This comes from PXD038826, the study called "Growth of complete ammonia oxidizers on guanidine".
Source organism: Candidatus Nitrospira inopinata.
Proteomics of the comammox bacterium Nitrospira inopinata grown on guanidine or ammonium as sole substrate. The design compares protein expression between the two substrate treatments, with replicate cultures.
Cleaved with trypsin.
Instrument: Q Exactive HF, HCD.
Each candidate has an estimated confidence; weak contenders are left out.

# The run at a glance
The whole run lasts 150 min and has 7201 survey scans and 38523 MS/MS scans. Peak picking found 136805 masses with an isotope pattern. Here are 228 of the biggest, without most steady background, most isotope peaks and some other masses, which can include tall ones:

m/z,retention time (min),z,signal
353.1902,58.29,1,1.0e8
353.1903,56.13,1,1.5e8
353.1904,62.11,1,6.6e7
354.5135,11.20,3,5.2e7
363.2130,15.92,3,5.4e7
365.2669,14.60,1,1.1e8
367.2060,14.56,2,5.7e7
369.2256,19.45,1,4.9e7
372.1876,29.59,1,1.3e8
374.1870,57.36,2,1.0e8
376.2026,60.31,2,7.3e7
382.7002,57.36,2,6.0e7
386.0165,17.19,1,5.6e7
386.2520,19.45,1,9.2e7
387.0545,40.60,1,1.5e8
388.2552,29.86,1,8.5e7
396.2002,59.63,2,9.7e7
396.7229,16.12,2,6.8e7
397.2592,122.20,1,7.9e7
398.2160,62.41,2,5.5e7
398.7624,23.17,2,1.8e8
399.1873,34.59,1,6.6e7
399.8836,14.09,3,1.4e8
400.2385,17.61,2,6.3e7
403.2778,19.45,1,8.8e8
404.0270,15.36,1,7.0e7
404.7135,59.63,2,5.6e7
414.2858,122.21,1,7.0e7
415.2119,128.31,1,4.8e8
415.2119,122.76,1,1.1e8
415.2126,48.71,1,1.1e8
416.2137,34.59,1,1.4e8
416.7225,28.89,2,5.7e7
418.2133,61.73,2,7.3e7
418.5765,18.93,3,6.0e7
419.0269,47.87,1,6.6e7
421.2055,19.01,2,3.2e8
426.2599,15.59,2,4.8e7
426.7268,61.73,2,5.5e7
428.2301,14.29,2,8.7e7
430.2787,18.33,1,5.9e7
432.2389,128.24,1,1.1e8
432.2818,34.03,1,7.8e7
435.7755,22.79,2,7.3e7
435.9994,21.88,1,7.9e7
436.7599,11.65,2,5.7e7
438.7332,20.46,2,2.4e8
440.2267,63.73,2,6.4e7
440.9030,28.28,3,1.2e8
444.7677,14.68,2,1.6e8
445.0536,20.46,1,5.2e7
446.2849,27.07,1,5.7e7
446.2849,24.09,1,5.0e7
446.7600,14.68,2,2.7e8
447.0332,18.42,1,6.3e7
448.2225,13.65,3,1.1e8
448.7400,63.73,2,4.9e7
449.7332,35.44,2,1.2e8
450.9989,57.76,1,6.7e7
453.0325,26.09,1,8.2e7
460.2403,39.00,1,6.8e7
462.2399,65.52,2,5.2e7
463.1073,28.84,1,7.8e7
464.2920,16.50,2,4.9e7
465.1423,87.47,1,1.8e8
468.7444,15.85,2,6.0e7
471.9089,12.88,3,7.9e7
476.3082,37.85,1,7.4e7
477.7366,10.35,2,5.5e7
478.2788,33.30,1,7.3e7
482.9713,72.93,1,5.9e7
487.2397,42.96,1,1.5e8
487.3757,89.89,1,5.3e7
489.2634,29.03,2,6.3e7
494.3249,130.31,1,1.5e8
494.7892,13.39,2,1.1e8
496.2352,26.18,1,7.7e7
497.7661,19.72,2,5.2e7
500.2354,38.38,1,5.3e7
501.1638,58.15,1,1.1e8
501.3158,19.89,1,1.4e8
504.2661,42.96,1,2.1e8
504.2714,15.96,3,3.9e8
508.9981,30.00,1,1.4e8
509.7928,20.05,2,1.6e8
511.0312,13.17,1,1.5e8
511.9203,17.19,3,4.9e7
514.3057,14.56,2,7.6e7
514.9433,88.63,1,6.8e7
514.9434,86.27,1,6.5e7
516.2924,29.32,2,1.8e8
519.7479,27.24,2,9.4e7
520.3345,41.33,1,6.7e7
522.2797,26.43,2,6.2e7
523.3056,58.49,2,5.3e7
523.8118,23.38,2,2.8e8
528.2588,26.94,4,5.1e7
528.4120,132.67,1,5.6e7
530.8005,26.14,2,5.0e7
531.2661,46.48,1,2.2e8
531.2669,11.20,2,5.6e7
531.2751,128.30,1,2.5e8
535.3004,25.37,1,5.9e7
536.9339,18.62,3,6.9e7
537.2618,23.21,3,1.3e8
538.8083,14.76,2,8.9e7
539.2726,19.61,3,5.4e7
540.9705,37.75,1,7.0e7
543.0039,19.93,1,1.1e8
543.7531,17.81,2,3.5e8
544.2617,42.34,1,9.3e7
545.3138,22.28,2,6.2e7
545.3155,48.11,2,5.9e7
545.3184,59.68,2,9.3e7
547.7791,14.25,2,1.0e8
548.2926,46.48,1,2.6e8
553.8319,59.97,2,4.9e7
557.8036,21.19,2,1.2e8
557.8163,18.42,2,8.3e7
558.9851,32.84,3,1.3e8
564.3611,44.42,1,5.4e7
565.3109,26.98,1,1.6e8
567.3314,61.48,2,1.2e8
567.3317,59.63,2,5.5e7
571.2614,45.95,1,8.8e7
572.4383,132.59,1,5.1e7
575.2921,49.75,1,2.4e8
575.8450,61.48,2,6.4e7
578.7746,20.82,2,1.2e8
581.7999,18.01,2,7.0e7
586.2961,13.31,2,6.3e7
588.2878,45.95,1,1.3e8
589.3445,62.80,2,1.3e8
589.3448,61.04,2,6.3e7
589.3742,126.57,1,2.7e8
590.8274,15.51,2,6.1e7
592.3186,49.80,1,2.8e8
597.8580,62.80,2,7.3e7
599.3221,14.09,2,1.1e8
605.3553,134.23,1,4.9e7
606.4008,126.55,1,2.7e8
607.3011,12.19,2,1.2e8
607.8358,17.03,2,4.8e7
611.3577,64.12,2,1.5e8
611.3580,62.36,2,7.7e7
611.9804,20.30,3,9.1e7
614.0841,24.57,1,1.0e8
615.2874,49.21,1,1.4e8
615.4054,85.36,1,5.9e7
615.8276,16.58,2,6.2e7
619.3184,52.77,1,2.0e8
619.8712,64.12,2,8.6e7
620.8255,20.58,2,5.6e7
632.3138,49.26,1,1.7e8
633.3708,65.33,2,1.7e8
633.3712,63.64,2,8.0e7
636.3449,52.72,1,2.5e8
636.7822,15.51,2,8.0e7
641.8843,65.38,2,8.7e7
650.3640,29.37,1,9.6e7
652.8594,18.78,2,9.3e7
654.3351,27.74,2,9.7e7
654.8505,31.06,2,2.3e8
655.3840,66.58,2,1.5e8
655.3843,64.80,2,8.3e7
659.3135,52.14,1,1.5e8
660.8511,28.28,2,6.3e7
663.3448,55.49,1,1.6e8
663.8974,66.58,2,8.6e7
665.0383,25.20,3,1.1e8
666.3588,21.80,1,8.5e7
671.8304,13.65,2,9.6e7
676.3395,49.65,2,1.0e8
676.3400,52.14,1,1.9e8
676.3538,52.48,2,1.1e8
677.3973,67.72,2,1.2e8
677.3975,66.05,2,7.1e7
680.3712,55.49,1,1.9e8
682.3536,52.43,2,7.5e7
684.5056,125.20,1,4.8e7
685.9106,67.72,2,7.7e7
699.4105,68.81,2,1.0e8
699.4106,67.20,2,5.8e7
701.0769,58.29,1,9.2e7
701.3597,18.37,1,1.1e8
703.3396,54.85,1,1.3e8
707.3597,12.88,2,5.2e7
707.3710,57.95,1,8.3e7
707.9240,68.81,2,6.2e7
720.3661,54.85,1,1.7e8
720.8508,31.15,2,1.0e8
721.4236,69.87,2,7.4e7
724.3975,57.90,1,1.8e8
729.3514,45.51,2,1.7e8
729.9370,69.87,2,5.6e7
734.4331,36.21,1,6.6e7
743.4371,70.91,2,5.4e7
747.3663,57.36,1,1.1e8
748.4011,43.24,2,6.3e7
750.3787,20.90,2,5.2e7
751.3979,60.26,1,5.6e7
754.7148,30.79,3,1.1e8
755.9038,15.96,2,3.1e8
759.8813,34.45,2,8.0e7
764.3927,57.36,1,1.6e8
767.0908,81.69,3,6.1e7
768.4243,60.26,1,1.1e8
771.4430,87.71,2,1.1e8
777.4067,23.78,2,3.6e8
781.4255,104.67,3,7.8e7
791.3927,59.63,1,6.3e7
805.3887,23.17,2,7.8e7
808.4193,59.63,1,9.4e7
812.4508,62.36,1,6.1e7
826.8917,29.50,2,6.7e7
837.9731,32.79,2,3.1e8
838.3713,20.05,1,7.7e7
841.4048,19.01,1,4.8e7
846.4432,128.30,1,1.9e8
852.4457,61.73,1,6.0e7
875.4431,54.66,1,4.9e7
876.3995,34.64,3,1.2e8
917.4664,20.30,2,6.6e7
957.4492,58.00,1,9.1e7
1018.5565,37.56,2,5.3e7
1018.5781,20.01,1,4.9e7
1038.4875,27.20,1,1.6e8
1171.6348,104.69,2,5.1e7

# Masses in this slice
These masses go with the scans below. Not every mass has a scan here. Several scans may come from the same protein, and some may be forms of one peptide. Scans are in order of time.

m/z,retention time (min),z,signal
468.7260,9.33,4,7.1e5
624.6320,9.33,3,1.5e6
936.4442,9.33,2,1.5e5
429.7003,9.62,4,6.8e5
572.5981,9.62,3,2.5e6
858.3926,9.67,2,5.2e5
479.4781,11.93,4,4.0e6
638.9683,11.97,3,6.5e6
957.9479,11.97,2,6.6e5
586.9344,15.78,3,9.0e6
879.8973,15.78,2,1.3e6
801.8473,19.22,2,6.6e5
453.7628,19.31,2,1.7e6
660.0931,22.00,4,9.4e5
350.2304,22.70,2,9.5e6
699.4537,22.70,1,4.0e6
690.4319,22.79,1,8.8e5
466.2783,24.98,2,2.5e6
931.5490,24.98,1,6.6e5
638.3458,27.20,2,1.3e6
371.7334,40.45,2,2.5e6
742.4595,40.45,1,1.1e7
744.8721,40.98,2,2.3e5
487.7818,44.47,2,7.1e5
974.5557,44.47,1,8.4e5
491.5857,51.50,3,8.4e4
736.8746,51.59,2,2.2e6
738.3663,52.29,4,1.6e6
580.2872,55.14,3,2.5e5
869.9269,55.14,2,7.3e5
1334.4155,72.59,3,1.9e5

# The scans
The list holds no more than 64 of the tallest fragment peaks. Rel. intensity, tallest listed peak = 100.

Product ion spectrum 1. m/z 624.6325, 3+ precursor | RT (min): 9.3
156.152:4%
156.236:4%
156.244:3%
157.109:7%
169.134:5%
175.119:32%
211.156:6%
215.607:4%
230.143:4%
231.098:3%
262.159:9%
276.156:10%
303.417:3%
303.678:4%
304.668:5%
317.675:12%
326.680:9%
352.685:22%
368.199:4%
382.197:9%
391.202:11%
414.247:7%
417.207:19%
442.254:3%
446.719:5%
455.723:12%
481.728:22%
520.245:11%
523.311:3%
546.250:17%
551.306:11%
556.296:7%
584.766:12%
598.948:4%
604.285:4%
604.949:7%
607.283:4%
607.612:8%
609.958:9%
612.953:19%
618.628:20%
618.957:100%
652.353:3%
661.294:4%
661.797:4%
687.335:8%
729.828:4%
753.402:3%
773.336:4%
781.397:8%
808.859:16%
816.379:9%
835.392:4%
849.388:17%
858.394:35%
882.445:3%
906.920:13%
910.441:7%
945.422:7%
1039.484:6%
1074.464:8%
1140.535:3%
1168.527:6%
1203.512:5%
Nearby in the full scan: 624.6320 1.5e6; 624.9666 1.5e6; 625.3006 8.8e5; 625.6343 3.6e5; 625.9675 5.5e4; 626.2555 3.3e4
Best candidate: RVASHTEEEEMNQRR
Reliability: confident, 99%
Explained peaks:
mz,ion
157.109,y1-H2O
175.119,y1
230.143,y3^2
231.098,int. TE
276.156,b5^2
317.675,b6-H2O^2
326.680,b6^2
352.685,y5^2
382.197,b7-H2O^2
391.202,b7^2
414.247,b4
417.207,y6^2
442.254,y3-NH3
446.719,b8-H2O^2
455.723,b8^2
481.728,y7^2
520.245,b9^2
523.311,a5
546.250,y8^2
551.306,b5
556.296,y4-NH3
584.766,b10^2
618.628,precursor-H2O^3
618.957,precursor-NH3^3
652.353,b6
661.294,y10^2
661.797,y10^2 13C
687.335,y5-NH3
729.828,y11^2
753.402,a7
773.336,y12^2
781.397,b7
808.859,y13^2
816.379,y6-NH3
849.388,b14^2
858.394,y14^2
882.445,a8
910.441,b8
945.422,y7-NH3
1039.484,b9
1074.464,y8-NH3
1140.535,a10
1168.527,b10
1203.512,y9-NH3

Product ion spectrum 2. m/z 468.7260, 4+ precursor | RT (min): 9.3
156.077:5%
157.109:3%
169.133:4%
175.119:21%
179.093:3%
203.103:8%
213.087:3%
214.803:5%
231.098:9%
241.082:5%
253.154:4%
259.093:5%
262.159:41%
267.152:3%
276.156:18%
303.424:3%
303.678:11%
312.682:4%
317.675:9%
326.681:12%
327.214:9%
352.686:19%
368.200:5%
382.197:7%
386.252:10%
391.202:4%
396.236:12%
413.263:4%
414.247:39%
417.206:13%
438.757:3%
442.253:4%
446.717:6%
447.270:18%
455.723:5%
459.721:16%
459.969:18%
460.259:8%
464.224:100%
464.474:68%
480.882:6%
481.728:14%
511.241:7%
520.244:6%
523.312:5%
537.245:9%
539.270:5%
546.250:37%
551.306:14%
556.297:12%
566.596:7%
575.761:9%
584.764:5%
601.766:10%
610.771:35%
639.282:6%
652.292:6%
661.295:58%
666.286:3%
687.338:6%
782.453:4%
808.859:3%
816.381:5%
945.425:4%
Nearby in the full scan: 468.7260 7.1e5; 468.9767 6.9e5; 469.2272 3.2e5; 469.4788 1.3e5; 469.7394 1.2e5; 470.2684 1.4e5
Same neutral mass as scan 1, at another charge and at about the same time. Shared peaks include scan 1's b10^2, y1, y5^2, y6^2, y7^2, y8^2, y10^2 and y13^2.
Best candidate: RVASHTEEEEMNQRR
Reliability: confident, 99%
Explained peaks:
mz,ion
157.109,y1-H2O
175.119,y1
203.103,int. TE-CO
213.087,int. TE-H2O
231.098,int. TE
241.082,int. EE-H2O
259.093,int. EE
267.152,b5-H2O^2
276.156,b5^2
317.675,b6-H2O^2
326.681,b6^2
327.214,b3
352.686,y5^2
382.197,b7-H2O^2
386.252,a4
391.202,b7^2
396.236,b4-H2O
414.247,b4
417.206,y6^2
442.253,y3-NH3
446.717,b8-H2O^2
455.723,b8^2
464.224,precursor-H2O^4
464.474,precursor-NH3^4
481.728,y7^2
511.241,b9-H2O^2
520.244,b9^2
523.312,a5
537.245,y8-H2O^2
546.250,y8^2
551.306,b5
556.297,y4-NH3
566.596,b14^3
575.761,b10-H2O^2
584.764,b10^2
601.766,y9-H2O^2
610.771,y9^2
652.292,y10-H2O^2
661.295,y10^2
687.338,y5-NH3
808.859,y13^2
816.381,y6-NH3
945.425,y7-NH3

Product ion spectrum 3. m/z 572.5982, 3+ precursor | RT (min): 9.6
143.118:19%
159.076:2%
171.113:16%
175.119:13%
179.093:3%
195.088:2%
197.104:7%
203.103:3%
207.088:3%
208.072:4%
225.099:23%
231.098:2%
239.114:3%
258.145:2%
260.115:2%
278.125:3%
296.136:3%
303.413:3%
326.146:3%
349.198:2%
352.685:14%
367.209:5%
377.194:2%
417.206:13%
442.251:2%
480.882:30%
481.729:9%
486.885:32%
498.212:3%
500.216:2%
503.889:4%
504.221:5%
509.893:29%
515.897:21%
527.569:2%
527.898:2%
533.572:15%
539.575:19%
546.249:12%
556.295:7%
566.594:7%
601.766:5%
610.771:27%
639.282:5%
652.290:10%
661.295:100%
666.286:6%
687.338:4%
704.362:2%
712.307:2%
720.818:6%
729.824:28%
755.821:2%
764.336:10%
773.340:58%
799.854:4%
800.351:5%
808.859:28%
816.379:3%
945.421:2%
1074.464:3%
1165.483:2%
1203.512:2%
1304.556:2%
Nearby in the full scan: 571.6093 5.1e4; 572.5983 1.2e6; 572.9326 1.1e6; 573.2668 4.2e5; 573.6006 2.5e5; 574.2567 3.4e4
Compared with scan 2, this peptide measures about 156.10 Da lighter. The peaks in common include that scan's y1, y5^2, y6^2, y7^2, y8^2, y9^2, y10^2 and y13^2. Shifted by that mass: that scan's b3 to 171.113 (b2 here), b4 to 258.145 (b3 here).
Best candidate: VASHTEEEEMNQRR
Reliability: confident, 99%
Explained peaks:
mz,ion
143.118,a2
159.076,int. AS
171.113,b2
175.119,y1
197.104,int. SH-CO
203.103,int. TE-CO
207.088,int. SH-H2O
225.099,int. SH
231.098,int. TE
239.114,int. HT
258.145,b3
278.125,int. ASH-H2O
296.136,int. ASH
326.146,int. SHT
352.685,y5^2
377.194,b4-H2O
417.206,y6^2
442.251,y3-NH3
481.729,y7^2
486.885,y11^3
515.897,y12^3
539.575,y13^3
546.249,y8^2
556.295,y4-NH3
566.594,precursor-H2O^3
601.766,y9-H2O^2
610.771,y9^2
652.290,y10-H2O^2
661.295,y10^2
687.338,y5-NH3
704.362,y5
720.818,y11-H2O^2
729.824,y11^2
764.336,y12-H2O^2
773.340,y12^2
799.854,y13-H2O^2
800.351,y13-NH3^2
808.859,y13^2
816.379,y6-NH3
945.421,y7-NH3
1074.464,y8-NH3
1203.512,y9-NH3
1304.556,y10-NH3

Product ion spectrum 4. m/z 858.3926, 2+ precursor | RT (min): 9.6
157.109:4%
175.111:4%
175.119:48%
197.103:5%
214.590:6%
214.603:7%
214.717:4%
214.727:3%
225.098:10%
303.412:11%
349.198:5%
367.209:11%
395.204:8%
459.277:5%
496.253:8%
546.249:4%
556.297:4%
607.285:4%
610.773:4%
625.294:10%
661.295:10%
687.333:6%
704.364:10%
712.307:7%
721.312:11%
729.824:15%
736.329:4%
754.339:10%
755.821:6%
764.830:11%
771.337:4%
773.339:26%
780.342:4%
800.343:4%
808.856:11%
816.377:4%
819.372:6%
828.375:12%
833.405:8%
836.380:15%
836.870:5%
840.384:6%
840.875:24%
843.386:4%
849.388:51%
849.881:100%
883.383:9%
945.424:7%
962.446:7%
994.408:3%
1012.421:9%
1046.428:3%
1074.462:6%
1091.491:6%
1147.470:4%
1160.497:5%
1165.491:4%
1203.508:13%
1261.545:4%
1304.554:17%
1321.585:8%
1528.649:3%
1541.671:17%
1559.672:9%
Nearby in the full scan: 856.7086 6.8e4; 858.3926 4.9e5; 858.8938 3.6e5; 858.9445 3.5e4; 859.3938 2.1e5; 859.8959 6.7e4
The same neutral mass as scan 3, in a different charge state and at about the same time. Shared peaks include that scan's y1, y5, y8^2, y9^2, y10^2, y11^2, y12^2 and y13^2.
Best candidate: VASHTEEEEMNQRR
Reliability: confident, 99%
Explained peaks:
mz,ion
157.109,y1-H2O
175.119,y1
197.103,int. SH-CO
225.098,int. SH
367.209,a4
395.204,b4
459.277,y3
496.253,b5
546.249,y8^2
556.297,y4-NH3
607.285,b6-H2O
610.773,y9^2
625.294,b6
661.295,y10^2
687.333,y5-NH3
704.364,y5
721.312,y11-NH3^2
729.824,y11^2
736.329,b7-H2O
754.339,b7
764.830,y12-NH3^2
771.337,b13^2
773.339,y12^2
800.343,y13-NH3^2
808.856,y13^2
816.377,y6-NH3
833.405,y6
849.388,precursor-H2O^2
849.881,precursor-NH3^2
883.383,b8
945.424,y7-NH3
962.446,y7
994.408,b9-H2O
1012.421,b9
1074.462,y8-NH3
1091.491,y8
1203.508,y9-NH3
1304.554,y10-NH3
1321.585,y10
1528.649,y12-NH3
1541.671,b13

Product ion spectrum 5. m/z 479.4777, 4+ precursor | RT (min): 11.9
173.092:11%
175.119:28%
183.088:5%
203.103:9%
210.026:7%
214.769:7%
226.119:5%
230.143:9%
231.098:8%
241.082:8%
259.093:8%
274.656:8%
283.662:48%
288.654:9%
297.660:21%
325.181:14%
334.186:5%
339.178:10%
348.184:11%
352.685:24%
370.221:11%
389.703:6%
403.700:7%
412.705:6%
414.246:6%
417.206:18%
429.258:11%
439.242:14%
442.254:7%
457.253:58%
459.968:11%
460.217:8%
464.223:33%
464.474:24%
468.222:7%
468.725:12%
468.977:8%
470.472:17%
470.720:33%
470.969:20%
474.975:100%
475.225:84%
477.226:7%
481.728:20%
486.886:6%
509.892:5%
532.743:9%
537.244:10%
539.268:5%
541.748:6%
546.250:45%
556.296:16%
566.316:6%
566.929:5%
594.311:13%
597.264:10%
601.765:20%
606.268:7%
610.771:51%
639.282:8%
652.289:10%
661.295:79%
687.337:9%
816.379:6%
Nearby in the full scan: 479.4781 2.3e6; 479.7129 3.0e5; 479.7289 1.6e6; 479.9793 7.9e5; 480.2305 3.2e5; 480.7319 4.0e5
Relative to scan 1, the neutral mass is about 43.01 Da heavier. Shared peaks include that scan's y1, y3^2, y5^2, y6^2, y7^2, y8^2 and y10^2. Shifted by that mass, divided by the ion's charge: scan 1's b4 to 457.253, b5 to 594.311, b5^2 to 297.660, b6^2 to 348.184, b7^2 to 412.705.
Best candidate: [Carbamyl]-RVASHTEEEEMNQRR
Reliability: fairly confident, 85%
Explained peaks:
mz,ion
175.119,y1
203.103,int. TE-CO
230.143,y3^2
231.098,int. TE
241.082,int. EE-H2O
259.093,int. EE
288.654,b5-H2O^2
297.660,b5^2
339.178,b6-H2O^2
348.184,b6^2
352.685,y5^2
370.221,b3
403.700,b7-H2O^2
412.705,b7^2
417.206,y6^2
429.258,a4
439.242,b4-H2O
442.254,y3-NH3
457.253,b4
468.222,b8-H2O^2
474.975,precursor-H2O^4
475.225,precursor-NH3^4
477.226,b8^2
481.728,y7^2
486.886,y11^3
532.743,b9-H2O^2
537.244,y8-H2O^2
541.748,b9^2
546.250,y8^2
556.296,y4-NH3
566.316,a5
594.311,b5
597.264,b10-H2O^2
601.765,y9-H2O^2
606.268,b10^2
610.771,y9^2
652.289,y10-H2O^2
661.295,y10^2
687.337,y5-NH3
816.379,y6-NH3

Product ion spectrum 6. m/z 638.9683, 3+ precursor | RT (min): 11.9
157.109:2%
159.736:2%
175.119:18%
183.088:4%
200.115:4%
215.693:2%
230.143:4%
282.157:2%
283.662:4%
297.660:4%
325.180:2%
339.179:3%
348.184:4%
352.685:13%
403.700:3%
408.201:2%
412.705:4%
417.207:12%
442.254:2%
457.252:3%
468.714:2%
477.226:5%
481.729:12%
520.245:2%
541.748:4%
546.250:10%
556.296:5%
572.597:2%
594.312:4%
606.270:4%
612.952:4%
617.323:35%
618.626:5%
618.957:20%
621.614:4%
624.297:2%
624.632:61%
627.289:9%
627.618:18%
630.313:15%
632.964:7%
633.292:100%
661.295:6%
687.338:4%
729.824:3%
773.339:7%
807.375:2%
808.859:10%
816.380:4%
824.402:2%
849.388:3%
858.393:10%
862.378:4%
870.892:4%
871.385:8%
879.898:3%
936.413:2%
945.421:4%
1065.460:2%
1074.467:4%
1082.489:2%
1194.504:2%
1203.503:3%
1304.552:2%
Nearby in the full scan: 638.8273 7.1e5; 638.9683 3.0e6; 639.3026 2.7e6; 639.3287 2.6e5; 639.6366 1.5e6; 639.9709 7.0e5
The same neutral mass as scan 5, at another charge and at about the same time. The peaks in common include that scan's b10^2, y1, y3^2, y5^2, y6^2, y7^2, y8^2 and y10^2.
Best candidate: [Carbamyl]-RVASHTEEEEMNQRR
Reliability: fairly confident, 85%
Explained peaks:
mz,ion
157.109,y1-H2O
175.119,y1
200.115,b1
230.143,y3^2
282.157,b2-NH3
297.660,b5^2
339.179,b6-H2O^2
348.184,b6^2
352.685,y5^2
403.700,b7-H2O^2
408.201,y6-H2O^2
412.705,b7^2
417.207,y6^2
442.254,y3-NH3
457.252,b4
468.714,b8-NH3^2
477.226,b8^2
481.729,y7^2
541.748,b9^2
546.250,y8^2
556.296,y4-NH3
572.597,y14^3
594.312,b5
606.270,b10^2
632.964,precursor-H2O^3
633.292,precursor-NH3^3
661.295,y10^2
687.338,y5-NH3
729.824,y11^2
773.339,y12^2
807.375,b7-NH3
808.859,y13^2
816.380,y6-NH3
824.402,b7
849.388,y14-H2O^2
858.393,y14^2
862.378,b14-NH3^2
870.892,b14^2
936.413,b8-NH3
945.421,y7-NH3
1065.460,b9-NH3
1074.467,y8-NH3
1082.489,b9
1194.504,b10-NH3
1203.503,y9-NH3
1304.552,y10-NH3

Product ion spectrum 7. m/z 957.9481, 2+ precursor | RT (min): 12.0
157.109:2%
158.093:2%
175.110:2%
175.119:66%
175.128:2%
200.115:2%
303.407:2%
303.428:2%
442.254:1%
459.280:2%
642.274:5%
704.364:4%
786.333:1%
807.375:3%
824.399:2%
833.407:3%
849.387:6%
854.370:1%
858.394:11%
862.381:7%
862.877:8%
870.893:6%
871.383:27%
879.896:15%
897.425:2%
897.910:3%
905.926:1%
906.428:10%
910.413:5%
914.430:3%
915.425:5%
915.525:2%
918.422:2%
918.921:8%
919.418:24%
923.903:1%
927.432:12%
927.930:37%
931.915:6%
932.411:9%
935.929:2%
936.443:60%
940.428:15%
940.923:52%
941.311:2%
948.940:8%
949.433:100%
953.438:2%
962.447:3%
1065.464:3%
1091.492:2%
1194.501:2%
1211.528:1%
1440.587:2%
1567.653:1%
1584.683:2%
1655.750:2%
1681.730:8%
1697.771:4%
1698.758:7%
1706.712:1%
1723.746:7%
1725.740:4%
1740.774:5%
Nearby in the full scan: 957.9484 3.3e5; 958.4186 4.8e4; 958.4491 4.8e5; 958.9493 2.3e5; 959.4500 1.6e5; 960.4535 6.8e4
The same neutral mass as scan 6, at another charge and at about the same time. The peaks in common include that scan's b1, b7, b14^2, y1 and y14^2.
Best candidate: [Carbamyl]-RVASHTEEEEMNQRR
Reliability: leaning, 80%
Explained peaks:
mz,ion
157.109,y1-H2O
158.093,y1-NH3
175.119,y1
200.115,b1
442.254,y3-NH3
459.280,y3
704.364,y5
807.375,b7-NH3
824.399,b7
833.407,y6
849.387,y14-H2O^2
858.394,y14^2
862.381,b14-NH3^2
862.877,b14-NH3^2 13C
870.893,b14^2
948.940,precursor-H2O^2
949.433,precursor-NH3^2
953.438,b8
962.447,y7
1065.464,b9-NH3
1091.492,y8
1194.501,b10-NH3
1211.528,b10
1567.653,b13-NH3
1584.683,b13
1697.771,y14-H2O
1698.758,y14-NH3
1723.746,b14-NH3
1740.774,b14

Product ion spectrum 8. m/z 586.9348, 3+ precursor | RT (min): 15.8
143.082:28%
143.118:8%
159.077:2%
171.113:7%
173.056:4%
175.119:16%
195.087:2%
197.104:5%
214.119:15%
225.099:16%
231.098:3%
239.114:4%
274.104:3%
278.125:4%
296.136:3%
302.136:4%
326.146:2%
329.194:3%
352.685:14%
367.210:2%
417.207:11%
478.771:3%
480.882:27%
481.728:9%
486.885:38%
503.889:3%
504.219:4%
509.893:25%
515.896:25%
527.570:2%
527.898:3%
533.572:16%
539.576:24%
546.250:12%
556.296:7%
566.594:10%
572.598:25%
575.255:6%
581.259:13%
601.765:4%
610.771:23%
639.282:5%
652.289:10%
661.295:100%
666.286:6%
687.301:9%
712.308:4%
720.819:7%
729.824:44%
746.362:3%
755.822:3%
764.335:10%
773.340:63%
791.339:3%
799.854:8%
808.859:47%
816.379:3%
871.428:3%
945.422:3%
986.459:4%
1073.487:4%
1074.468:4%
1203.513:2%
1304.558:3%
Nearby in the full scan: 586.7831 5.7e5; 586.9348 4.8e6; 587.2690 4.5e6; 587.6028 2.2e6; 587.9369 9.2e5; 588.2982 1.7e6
Compared with scan 3, the neutral mass is about 43.01 Da heavier. The peaks in common include scan 3's y9^2, y10^2, y11^2, y11^3, y12^2, y12^3, y13^2 and y13^3. Shifted by that mass: that scan's b2 to 214.119.
Best candidate: [Carbamyl]-VASHTEEEEMNQRR
Reliability: fairly confident, 85%
Explained peaks:
mz,ion
143.082,b1
159.077,int. AS
175.119,y1
197.104,int. SH-CO
214.119,b2
225.099,int. SH
231.098,int. TE
239.114,int. HT
278.125,int. ASH-H2O
296.136,int. ASH
326.146,int. SHT
352.685,y5^2
417.207,y6^2
481.728,y7^2
486.885,y11^3
515.896,y12^3
539.576,y13^3
546.250,y8^2
556.296,y4-NH3
581.259,precursor-NH3^3
601.765,y9-H2O^2
610.771,y9^2
652.289,y10-H2O^2
661.295,y10^2
720.819,y11-H2O^2
729.824,y11^2
764.335,y12-H2O^2
773.340,y12^2
799.854,y13-H2O^2
808.859,y13^2
816.379,y6-NH3
945.422,y7-NH3
1073.487,y8-H2O
1074.468,y8-NH3
1203.513,y9-NH3
1304.558,y10-NH3

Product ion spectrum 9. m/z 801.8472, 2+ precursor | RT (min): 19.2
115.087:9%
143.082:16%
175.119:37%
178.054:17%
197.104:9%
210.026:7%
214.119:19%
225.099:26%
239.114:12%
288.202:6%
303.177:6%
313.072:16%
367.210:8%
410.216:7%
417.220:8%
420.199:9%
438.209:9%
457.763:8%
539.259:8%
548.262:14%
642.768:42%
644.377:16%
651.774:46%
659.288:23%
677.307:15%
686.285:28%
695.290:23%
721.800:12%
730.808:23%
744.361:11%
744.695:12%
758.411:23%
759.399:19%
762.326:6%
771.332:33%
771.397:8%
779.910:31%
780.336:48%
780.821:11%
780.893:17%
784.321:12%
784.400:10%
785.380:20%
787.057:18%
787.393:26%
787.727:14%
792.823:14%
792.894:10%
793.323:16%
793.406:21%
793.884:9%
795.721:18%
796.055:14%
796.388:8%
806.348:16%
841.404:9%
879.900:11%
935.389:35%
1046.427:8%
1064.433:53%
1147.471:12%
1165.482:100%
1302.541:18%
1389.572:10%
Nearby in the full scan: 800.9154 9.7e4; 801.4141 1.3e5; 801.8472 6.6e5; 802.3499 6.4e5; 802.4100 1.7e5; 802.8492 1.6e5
Compared with scan 8, the neutral mass is about 156.10 Da lighter. Recurring here: scan 8's b1, b2 and y1. Moved by the same mass, divided by the ion's charge: scan 8's y11^2 to 651.774 (y10^2 here), y12^2 to 695.290 (y11^2 here), y13^2 to 730.808 (y12^2 here).
Best candidate: [Carbamyl]-VASHTEEEEMNQR
Reliability: fairly confident, 90%
Explained peaks:
mz,ion
115.087,a1
143.082,b1
175.119,y1
197.104,int. SH-CO
214.119,b2
225.099,int. SH
239.114,int. HT
303.177,y2
410.216,a4
417.220,y3
420.199,b4-H2O
438.209,b4
539.259,b5
548.262,y4
642.768,y10-H2O^2
651.774,y10^2
659.288,y5-H2O
677.307,y5
686.285,y11-H2O^2
695.290,y11^2
721.800,y12-H2O^2
730.808,y12^2
806.348,y6
935.389,y7
1046.427,y8-H2O
1064.433,y8
1147.471,y9-H2O
1165.482,y9
1302.541,y10
1389.572,y11

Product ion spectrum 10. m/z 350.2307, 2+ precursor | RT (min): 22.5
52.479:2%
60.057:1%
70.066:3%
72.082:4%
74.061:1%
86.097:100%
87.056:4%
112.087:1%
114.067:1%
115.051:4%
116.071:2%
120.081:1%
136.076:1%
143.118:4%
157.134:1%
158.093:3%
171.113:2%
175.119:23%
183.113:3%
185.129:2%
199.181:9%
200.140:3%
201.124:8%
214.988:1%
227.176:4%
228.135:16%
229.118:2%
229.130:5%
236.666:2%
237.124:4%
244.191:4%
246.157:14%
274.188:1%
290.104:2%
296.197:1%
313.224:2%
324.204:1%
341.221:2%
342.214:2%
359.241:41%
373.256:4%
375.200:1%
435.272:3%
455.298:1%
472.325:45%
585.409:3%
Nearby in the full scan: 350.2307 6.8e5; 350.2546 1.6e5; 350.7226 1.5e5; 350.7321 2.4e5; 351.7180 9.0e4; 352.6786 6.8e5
Best candidate: GGLLLAR
Reliability: confident, 98%
Explained peaks:
mz,ion
86.097,imm L/I
87.056,a2
112.087,imm R-NH3
115.051,b2
143.118,int. GL-CO
157.134,int. LA-CO
158.093,y1-NH3
171.113,int. GL
175.119,y1
185.129,int. LA
199.181,int. LL-CO
200.140,a3
227.176,int. LL
228.135,b3
229.130,y2-NH3
236.666,y4^2
246.157,y2
313.224,a4
341.221,b4
342.214,y3-NH3
359.241,y3
455.298,y4-NH3
472.325,y4
585.409,y5

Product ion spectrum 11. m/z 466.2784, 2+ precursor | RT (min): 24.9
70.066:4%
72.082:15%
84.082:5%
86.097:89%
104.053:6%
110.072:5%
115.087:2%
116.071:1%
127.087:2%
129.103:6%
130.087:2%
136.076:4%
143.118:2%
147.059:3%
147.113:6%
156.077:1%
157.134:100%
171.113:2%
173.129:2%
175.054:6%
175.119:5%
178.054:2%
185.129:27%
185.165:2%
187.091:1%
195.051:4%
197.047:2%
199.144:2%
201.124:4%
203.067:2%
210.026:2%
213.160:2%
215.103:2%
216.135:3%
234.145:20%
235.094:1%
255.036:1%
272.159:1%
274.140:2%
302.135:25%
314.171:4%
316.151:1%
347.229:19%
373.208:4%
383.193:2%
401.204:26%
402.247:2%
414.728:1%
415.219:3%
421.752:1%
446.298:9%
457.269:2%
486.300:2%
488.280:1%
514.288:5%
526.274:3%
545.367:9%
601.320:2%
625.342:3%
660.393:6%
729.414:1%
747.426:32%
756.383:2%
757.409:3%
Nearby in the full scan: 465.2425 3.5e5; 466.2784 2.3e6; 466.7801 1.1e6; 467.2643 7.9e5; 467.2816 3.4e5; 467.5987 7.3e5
Best candidate: ALSDVVISK
Reliability: confident, 99%
Explained peaks:
mz,ion
72.082,imm V
84.082,imm K-NH3
86.097,imm L/I
129.103,y1-H2O
130.087,y1-NH3
147.113,y1
157.134,a2
173.129,int. LS-CO
185.129,b2
185.165,int. VI-CO
199.144,int. VV
201.124,int. LS
203.067,int. SD
213.160,int. VI
215.103,int. DV
216.135,y2-H2O
234.145,y2
272.159,b3
302.135,int. SDV
314.171,int. DVV
316.151,int. LSD
347.229,y3
401.204,int. SDVV
415.219,int. LSDV
421.752,y8-H2O^2
446.298,y4
457.269,precursor-H2O^2
545.367,y5
660.393,y6
729.414,y7-H2O
747.426,y7

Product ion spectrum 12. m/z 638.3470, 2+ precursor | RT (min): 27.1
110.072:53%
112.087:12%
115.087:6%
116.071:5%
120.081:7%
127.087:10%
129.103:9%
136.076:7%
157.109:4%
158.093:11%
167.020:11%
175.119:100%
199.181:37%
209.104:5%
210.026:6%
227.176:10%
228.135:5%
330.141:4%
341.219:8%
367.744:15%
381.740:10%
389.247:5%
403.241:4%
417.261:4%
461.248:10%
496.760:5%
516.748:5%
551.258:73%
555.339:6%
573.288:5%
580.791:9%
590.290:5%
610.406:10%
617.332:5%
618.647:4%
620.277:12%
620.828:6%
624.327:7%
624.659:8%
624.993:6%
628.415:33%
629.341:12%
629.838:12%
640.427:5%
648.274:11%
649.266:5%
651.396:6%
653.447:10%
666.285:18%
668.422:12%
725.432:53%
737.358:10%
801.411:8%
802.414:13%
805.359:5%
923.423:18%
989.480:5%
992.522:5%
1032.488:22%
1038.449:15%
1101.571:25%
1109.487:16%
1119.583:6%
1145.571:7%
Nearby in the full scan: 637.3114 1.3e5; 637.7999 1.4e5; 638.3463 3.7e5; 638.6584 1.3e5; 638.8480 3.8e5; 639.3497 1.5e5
Best candidate: ILGGIRN[Deamidated]GFGDR
Reliability: leaning, 80%
Explained peaks:
mz,ion
112.087,imm R-NH3
120.081,imm F
157.109,y1-H2O
158.093,y1-NH3
175.119,y1
199.181,a2
227.176,b2
228.135,int. LGG
330.141,y3-NH3
341.219,b4
516.748,y10-NH3^2
551.258,y5
573.288,y11-NH3^2
610.406,b6
629.341,precursor-H2O^2
629.838,precursor-H2O^2 13C
648.274,y6-H2O
666.285,y6
725.432,b7
805.359,y7-NH3
1032.488,y10-NH3
1101.571,b11
1145.571,y11-NH3

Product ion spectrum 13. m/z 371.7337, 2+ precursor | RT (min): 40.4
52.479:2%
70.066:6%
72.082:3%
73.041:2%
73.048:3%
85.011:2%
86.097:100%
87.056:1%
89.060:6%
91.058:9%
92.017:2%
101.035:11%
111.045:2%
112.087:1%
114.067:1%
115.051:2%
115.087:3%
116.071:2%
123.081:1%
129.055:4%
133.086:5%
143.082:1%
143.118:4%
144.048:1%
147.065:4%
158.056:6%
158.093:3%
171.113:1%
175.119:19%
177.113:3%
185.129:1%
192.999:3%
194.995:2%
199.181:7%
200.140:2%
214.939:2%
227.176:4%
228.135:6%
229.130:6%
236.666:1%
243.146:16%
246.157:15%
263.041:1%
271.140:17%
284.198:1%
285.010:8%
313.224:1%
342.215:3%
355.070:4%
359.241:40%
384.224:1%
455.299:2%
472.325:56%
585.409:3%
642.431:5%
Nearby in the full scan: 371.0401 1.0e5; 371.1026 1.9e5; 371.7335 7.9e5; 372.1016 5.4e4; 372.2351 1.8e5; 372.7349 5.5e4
Compared with scan 10, the neutral mass is about 43.01 Da heavier. Recurring here: scan 10's y1, y2, y3, y4, y4^2 and y5. Moved by the same mass: that scan's b2 to 158.056, b3 to 271.140, b4 to 384.224.
Best candidate: [Carbamyl]-GGLLLAR
Reliability: fairly confident, 90%
Explained peaks:
mz,ion
73.041,a1
86.097,imm L/I
101.035,b1
112.087,imm R-NH3
143.118,int. GL-CO
158.056,b2
158.093,y1-NH3
171.113,int. GL
175.119,y1
185.129,int. LA
199.181,int. LL-CO
227.176,int. LL
229.130,y2-NH3
236.666,y4^2
243.146,a3
246.157,y2
271.140,b3
284.198,int. GLL
342.215,y3-NH3
359.241,y3
384.224,b4
455.299,y4-NH3
472.325,y4
585.409,y5
642.431,y6

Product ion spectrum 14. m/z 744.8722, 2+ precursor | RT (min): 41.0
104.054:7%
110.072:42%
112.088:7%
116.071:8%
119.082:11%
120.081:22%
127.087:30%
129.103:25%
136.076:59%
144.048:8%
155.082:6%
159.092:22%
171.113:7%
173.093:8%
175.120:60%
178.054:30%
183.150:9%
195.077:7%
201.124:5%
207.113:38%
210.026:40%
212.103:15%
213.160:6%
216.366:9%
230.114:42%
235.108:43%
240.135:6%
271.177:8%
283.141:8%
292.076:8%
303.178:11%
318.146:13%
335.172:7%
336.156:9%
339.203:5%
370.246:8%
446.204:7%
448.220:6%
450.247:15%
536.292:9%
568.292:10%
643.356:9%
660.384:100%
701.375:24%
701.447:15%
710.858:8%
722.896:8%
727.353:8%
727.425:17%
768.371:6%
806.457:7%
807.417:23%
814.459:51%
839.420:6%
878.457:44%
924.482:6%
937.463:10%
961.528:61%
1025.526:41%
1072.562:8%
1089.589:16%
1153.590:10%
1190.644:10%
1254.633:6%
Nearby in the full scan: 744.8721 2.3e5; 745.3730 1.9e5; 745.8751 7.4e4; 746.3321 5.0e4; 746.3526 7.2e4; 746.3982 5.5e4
Best candidate: YATQFAM[Oxidation]PLFQR
Reliability: confident, 99%
Explained peaks:
mz,ion
104.054,imm M
112.088,imm R-NH3
120.081,imm F
136.076,imm Y
155.082,int. AT-H2O
173.093,int. AT
175.120,y1
207.113,a2
212.103,int. TQ-H2O
230.114,int. TQ
235.108,b2
303.178,y2
318.146,b3-H2O
336.156,b3
446.204,b4-H2O
448.220,int. ATQF
450.247,y3
643.356,y5-NH3
660.384,y5
807.417,y6
814.459,y7-CH4SO
878.457,y7
961.528,y8-CH4SO
1025.526,y8
1089.589,y9-CH4SO
1153.590,y9
1254.633,y10

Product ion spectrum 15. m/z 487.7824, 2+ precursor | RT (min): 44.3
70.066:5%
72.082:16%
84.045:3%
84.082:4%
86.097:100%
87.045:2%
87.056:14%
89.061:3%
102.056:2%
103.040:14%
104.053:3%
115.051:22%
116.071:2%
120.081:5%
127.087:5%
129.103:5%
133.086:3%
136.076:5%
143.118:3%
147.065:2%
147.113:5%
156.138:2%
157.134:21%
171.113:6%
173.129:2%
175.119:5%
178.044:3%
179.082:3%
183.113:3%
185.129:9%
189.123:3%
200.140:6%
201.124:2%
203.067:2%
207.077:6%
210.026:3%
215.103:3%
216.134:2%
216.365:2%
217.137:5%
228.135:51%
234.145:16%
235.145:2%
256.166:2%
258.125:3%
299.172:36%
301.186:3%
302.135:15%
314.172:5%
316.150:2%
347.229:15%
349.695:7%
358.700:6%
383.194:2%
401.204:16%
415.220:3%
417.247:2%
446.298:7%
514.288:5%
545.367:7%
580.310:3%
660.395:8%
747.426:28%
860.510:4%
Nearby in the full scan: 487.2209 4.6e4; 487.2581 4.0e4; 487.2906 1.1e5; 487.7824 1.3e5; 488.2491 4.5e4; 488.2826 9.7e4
Against scan 11, the neutral mass is about 43.01 Da heavier. Recurring here: scan 11's y1, y2, y3, y4, y5, y6 and y7. Moved by the same mass: that scan's b2 to 228.135.
Best candidate: [Carbamyl]-ALSDVVISK
Reliability: fairly confident, 85%
Explained peaks:
mz,ion
72.082,imm V
84.082,imm K-NH3
86.097,imm L/I
87.056,a1
115.051,b1
129.103,y1-H2O
147.113,y1
173.129,int. LS-CO
183.113,int. LS-H2O
200.140,a2
201.124,int. LS
203.067,int. SD
215.103,int. DV
216.134,y2-H2O
228.135,b2
234.145,y2
302.135,int. SDV
314.172,int. DVV
316.150,int. LSD
347.229,y3
401.204,int. SDVV
415.220,int. LSDV
446.298,y4
545.367,y5
660.395,y6
747.426,y7
860.510,y8

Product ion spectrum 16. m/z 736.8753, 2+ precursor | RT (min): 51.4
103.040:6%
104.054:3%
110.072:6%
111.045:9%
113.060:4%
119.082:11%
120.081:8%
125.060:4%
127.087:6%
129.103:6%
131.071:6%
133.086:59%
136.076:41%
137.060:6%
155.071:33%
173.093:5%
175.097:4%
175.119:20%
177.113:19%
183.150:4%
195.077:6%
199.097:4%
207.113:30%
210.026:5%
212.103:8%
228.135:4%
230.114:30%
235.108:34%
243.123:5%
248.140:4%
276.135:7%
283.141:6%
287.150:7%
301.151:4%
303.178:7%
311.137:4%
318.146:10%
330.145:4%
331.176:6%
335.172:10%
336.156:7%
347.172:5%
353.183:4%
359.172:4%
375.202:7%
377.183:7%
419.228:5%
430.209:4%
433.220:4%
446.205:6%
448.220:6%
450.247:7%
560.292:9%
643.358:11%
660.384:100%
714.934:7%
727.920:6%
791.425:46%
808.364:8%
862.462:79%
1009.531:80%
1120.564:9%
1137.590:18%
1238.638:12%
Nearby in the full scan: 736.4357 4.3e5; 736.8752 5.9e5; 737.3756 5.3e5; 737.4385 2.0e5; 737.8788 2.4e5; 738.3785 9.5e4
Relative to scan 14, this peptide measures about 15.99 Da lighter. Shared peaks include scan 14's b2, b3, y1, y2, y3 and y5. Shifted by that mass: that scan's y6 to 791.425, y7 to 862.462, y8 to 1009.531, y9 to 1137.590, y10 to 1238.638.
Best candidate: YATQFAMPLFQR
Reliability: confident, 99%
Explained peaks:
mz,ion
104.054,imm M
120.081,imm F
136.076,imm Y
173.093,int. AT
175.119,y1
207.113,a2
212.103,int. TQ-H2O
230.114,int. TQ
235.108,b2
248.140,int. QF-CO
276.135,int. QF
283.141,int. ATQ-H2O
301.151,int. ATQ
303.178,y2
318.146,b3-H2O
336.156,b3
347.172,int. QFA
359.172,int. TQF-H2O
377.183,int. TQF
433.220,y3-NH3
446.205,b4-H2O
448.220,int. ATQF
450.247,y3
643.358,y5-NH3
660.384,y5
791.425,y6
862.462,y7
1009.531,y8
1120.564,y9-NH3
1137.590,y9
1238.638,y10

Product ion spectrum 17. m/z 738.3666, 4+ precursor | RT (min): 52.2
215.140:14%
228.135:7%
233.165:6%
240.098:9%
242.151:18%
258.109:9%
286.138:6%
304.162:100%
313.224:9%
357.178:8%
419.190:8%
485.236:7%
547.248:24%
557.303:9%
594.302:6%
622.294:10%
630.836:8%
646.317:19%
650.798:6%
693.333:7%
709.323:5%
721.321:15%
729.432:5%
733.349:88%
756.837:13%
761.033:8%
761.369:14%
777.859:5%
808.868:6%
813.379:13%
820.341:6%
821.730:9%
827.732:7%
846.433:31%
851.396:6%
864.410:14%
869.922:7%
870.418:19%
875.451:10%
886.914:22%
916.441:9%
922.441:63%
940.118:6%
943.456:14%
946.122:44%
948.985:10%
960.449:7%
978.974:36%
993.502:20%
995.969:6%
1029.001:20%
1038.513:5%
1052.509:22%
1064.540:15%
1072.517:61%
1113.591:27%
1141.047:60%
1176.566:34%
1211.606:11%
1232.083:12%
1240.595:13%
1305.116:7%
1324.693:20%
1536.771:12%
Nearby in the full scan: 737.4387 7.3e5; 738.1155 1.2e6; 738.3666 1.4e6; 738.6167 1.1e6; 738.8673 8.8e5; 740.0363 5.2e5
Best candidate: IAGVEQAHSC[Carbamidomethyl]FGRPDIFAFISVQDER with an M+1 precursor
Reliability: confident, 99%
Explained peaks:
mz,ion
228.135,int. VQ
240.098,int. EQ-H2O
242.151,b3
258.109,int. EQ
286.138,int. GVE
304.162,y2
357.178,int. VEQ
419.190,y3
547.248,y4
646.317,y5
733.349,y6
761.033,y19^3
761.369,y19^3 13C
813.379,b15^2
846.433,y7
869.922,b16^2
870.418,y22^3
875.451,y15^2
922.441,y24^3
943.456,b17^2
946.122,y25^3
948.985,y16^2
978.974,b18^2
993.502,y8
1029.001,y17^2
1052.509,b19^2
1064.540,y9
1072.517,y18^2
1141.047,y19^2
1176.566,y20^2
1211.606,y10
1232.083,y21-NH3^2
1240.595,y21^2
1305.116,y22^2
1324.693,y11
1536.771,y13

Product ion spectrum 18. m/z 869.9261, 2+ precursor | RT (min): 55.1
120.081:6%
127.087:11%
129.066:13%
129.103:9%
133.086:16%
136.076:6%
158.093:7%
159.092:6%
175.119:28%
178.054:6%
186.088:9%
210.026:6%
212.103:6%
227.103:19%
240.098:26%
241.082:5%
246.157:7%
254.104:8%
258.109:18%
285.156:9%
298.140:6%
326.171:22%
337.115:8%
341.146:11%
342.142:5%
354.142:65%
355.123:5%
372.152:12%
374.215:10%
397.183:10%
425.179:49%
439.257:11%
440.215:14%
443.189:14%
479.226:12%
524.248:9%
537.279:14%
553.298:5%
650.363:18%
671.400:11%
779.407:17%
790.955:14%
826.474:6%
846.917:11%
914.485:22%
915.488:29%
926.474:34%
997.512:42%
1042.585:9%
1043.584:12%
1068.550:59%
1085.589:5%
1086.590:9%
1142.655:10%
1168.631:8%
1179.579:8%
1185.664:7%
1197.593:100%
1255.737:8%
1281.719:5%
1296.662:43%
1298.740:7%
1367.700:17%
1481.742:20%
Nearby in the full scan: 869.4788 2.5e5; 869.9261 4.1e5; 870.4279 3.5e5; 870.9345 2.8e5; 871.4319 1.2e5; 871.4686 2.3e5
Best candidate: EQNAVEAAFELYQAR
Reliability: confident, 99%
Explained peaks:
mz,ion
120.081,imm F
136.076,imm Y
158.093,y1-NH3
175.119,y1
186.088,int. NA
240.098,b2-H2O
241.082,b2-NH3
246.157,y2
258.109,b2
285.156,int. NAV
354.142,b3-H2O
355.123,b3-NH3
372.152,b3
374.215,y3
425.179,b4-H2O
443.189,b4
524.248,b5-H2O
537.279,y4
650.363,y5
779.407,y6
926.474,y7
997.512,y8
1068.550,y9
1179.579,y10-H2O
1197.593,y10
1296.662,y11
1367.700,y12
1481.742,y13

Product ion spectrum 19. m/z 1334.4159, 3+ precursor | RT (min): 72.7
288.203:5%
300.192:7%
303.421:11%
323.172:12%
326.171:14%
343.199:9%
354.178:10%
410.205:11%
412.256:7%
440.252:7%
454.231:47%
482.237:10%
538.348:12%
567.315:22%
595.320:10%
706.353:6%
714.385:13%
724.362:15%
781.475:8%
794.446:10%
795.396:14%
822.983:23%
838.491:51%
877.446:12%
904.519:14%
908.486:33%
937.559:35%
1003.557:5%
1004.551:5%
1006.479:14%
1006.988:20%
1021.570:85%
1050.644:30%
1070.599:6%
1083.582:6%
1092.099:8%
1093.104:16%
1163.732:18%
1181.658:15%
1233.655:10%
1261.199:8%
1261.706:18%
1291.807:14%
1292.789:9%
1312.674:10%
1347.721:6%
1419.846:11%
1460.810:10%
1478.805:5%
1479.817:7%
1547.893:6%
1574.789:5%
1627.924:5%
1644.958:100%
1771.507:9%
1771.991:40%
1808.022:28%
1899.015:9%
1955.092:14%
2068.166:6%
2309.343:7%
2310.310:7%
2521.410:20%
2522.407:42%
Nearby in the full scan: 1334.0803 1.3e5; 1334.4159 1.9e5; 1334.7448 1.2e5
Best candidate: SIVGTPPQSGGTVALIPDLQLFYPQQQIIVGGSVHLLR with an M+2 precursor
Reliability: fairly confident, 85%
Explained peaks:
mz,ion
288.203,y2
300.192,b3
323.172,int. PPQ
326.171,int. IPD
354.178,int. PQQ
410.205,int. PPQS
440.252,b5-H2O
454.231,int. PDLQ
482.237,int. PQQQ
538.348,y4
567.315,int. PDLQL
595.320,int. PQQQI
714.385,int. PDLQLF
781.475,y7
822.983,y15^2
838.491,y8
904.519,y16^2
937.559,y9
1050.644,y10
1163.732,y11
1261.199,y22^2
1261.706,y22^2 13C
1291.807,y12
1347.721,b15-H2O
1419.846,y13
1460.810,b16-H2O
1478.805,b16
1479.817,b16 13C
1547.893,y14
1627.924,y15-NH3
1644.958,y15
1771.507,y33^2
1808.022,y16
1955.092,y17
2068.166,y18
2309.343,y20
2521.410,y22
2522.407,y22 13C

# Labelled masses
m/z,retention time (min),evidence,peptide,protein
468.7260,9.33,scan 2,RVASHTEEEEMNQRR,Uncharacterized protein (A0A0S4KXE3)
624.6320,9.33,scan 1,RVASHTEEEEMNQRR,Uncharacterized protein (A0A0S4KXE3)
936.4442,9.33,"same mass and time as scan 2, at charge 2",RVASHTEEEEMNQRR,Uncharacterized protein (A0A0S4KXE3)
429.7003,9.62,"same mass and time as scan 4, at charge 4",VASHTEEEEMNQRR,Uncharacterized protein (A0A0S4KXE3)
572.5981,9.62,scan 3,VASHTEEEEMNQRR,Uncharacterized protein (A0A0S4KXE3)
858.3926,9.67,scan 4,VASHTEEEEMNQRR,Uncharacterized protein (A0A0S4KXE3)
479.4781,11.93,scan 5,[Carbamyl]-RVASHTEEEEMNQRR,Uncharacterized protein (A0A0S4KXE3)
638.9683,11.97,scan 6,[Carbamyl]-RVASHTEEEEMNQRR,Uncharacterized protein (A0A0S4KXE3)
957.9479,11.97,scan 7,[Carbamyl]-RVASHTEEEEMNQRR (uncertain),"Uncharacterized protein (A0A0S4KXE3), if the peptide is right"
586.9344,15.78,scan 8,[Carbamyl]-VASHTEEEEMNQRR,Uncharacterized protein (A0A0S4KXE3)
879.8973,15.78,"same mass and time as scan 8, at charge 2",[Carbamyl]-VASHTEEEEMNQRR,Uncharacterized protein (A0A0S4KXE3)
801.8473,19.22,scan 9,[Carbamyl]-VASHTEEEEMNQR,Uncharacterized protein (A0A0S4KXE3)
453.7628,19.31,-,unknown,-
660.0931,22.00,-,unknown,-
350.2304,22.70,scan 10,GGLLLAR,Putative Outer membrane efflux protein (A0A0S4KT17)
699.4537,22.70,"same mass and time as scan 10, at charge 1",GGLLLAR,Putative Outer membrane efflux protein (A0A0S4KT17)
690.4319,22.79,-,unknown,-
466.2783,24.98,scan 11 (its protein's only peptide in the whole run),ALSDVVISK,"Putative Regulator protein, AsnC family (A0A0S4KX35) (rests on one peptide)"
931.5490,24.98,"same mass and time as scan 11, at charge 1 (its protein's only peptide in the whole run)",ALSDVVISK,"Putative Regulator protein, AsnC family (A0A0S4KX35) (rests on one peptide)"
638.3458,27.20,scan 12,ILGGIRN[Deamidated]GFGDR (uncertain),"Putative Outer membrane efflux protein (A0A0S4KT17), if the peptide is right"
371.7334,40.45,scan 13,[Carbamyl]-GGLLLAR,Putative Outer membrane efflux protein (A0A0S4KT17)
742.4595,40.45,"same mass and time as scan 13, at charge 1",[Carbamyl]-GGLLLAR,Putative Outer membrane efflux protein (A0A0S4KT17)
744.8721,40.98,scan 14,YATQFAM[Oxidation]PLFQR,Putative Outer membrane efflux protein (A0A0S4KT17)
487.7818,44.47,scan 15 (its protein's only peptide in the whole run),[Carbamyl]-ALSDVVISK,"Putative Regulator protein, AsnC family (A0A0S4KX35) (rests on one peptide)"
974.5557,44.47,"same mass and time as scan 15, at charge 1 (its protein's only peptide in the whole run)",[Carbamyl]-ALSDVVISK,"Putative Regulator protein, AsnC family (A0A0S4KX35) (rests on one peptide)"
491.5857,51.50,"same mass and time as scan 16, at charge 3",YATQFAMPLFQR,Putative Outer membrane efflux protein (A0A0S4KT17)
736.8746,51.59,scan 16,YATQFAMPLFQR,Putative Outer membrane efflux protein (A0A0S4KT17)
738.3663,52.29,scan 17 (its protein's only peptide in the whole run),IAGVEQAHSC[Carbamidomethyl]FGRPDIFAFISVQDER with an M+1 precursor,"Putative Regulator protein, AsnC family (A0A0S4KX35) (rests on one peptide)"
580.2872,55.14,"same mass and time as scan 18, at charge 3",EQNAVEAAFELYQAR,Putative Outer membrane efflux protein (A0A0S4KT17)
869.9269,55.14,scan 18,EQNAVEAAFELYQAR,Putative Outer membrane efflux protein (A0A0S4KT17)
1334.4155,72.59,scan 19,SIVGTPPQSGGTVALIPDLQLFYPQQQIIVGGSVHLLR with an M+2 precursor,Putative Outer membrane efflux protein (A0A0S4KT17)

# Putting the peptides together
- Scans 1, 2, 3, 4, 5, 6, 8 and 9: 3 peptides of Uncharacterized protein (NITINOP_3025, A0A0S4KXE3, Candidatus Nitrospira). These scans cover residues 4-18 of its 120 residues. Scan 7 may belong here too.
- Scans 10, 13, 14, 16, 18 and 19: 4 peptides of Putative Outer membrane efflux protein (NITINOP_0491, A0A0S4KT17, Candidatus Nitrospira). These scans cover residues 130-167, 369-380, 460-474 and 482-488 of its 521 residues. Scan 12 may belong here too.
- Scans 11, 15 and 17: 2 peptides of Putative Regulator protein, AsnC family (NITINOP_2106, A0A0S4KX35, Candidatus Nitrospira). These scans cover residues 26-60 of its 78 residues.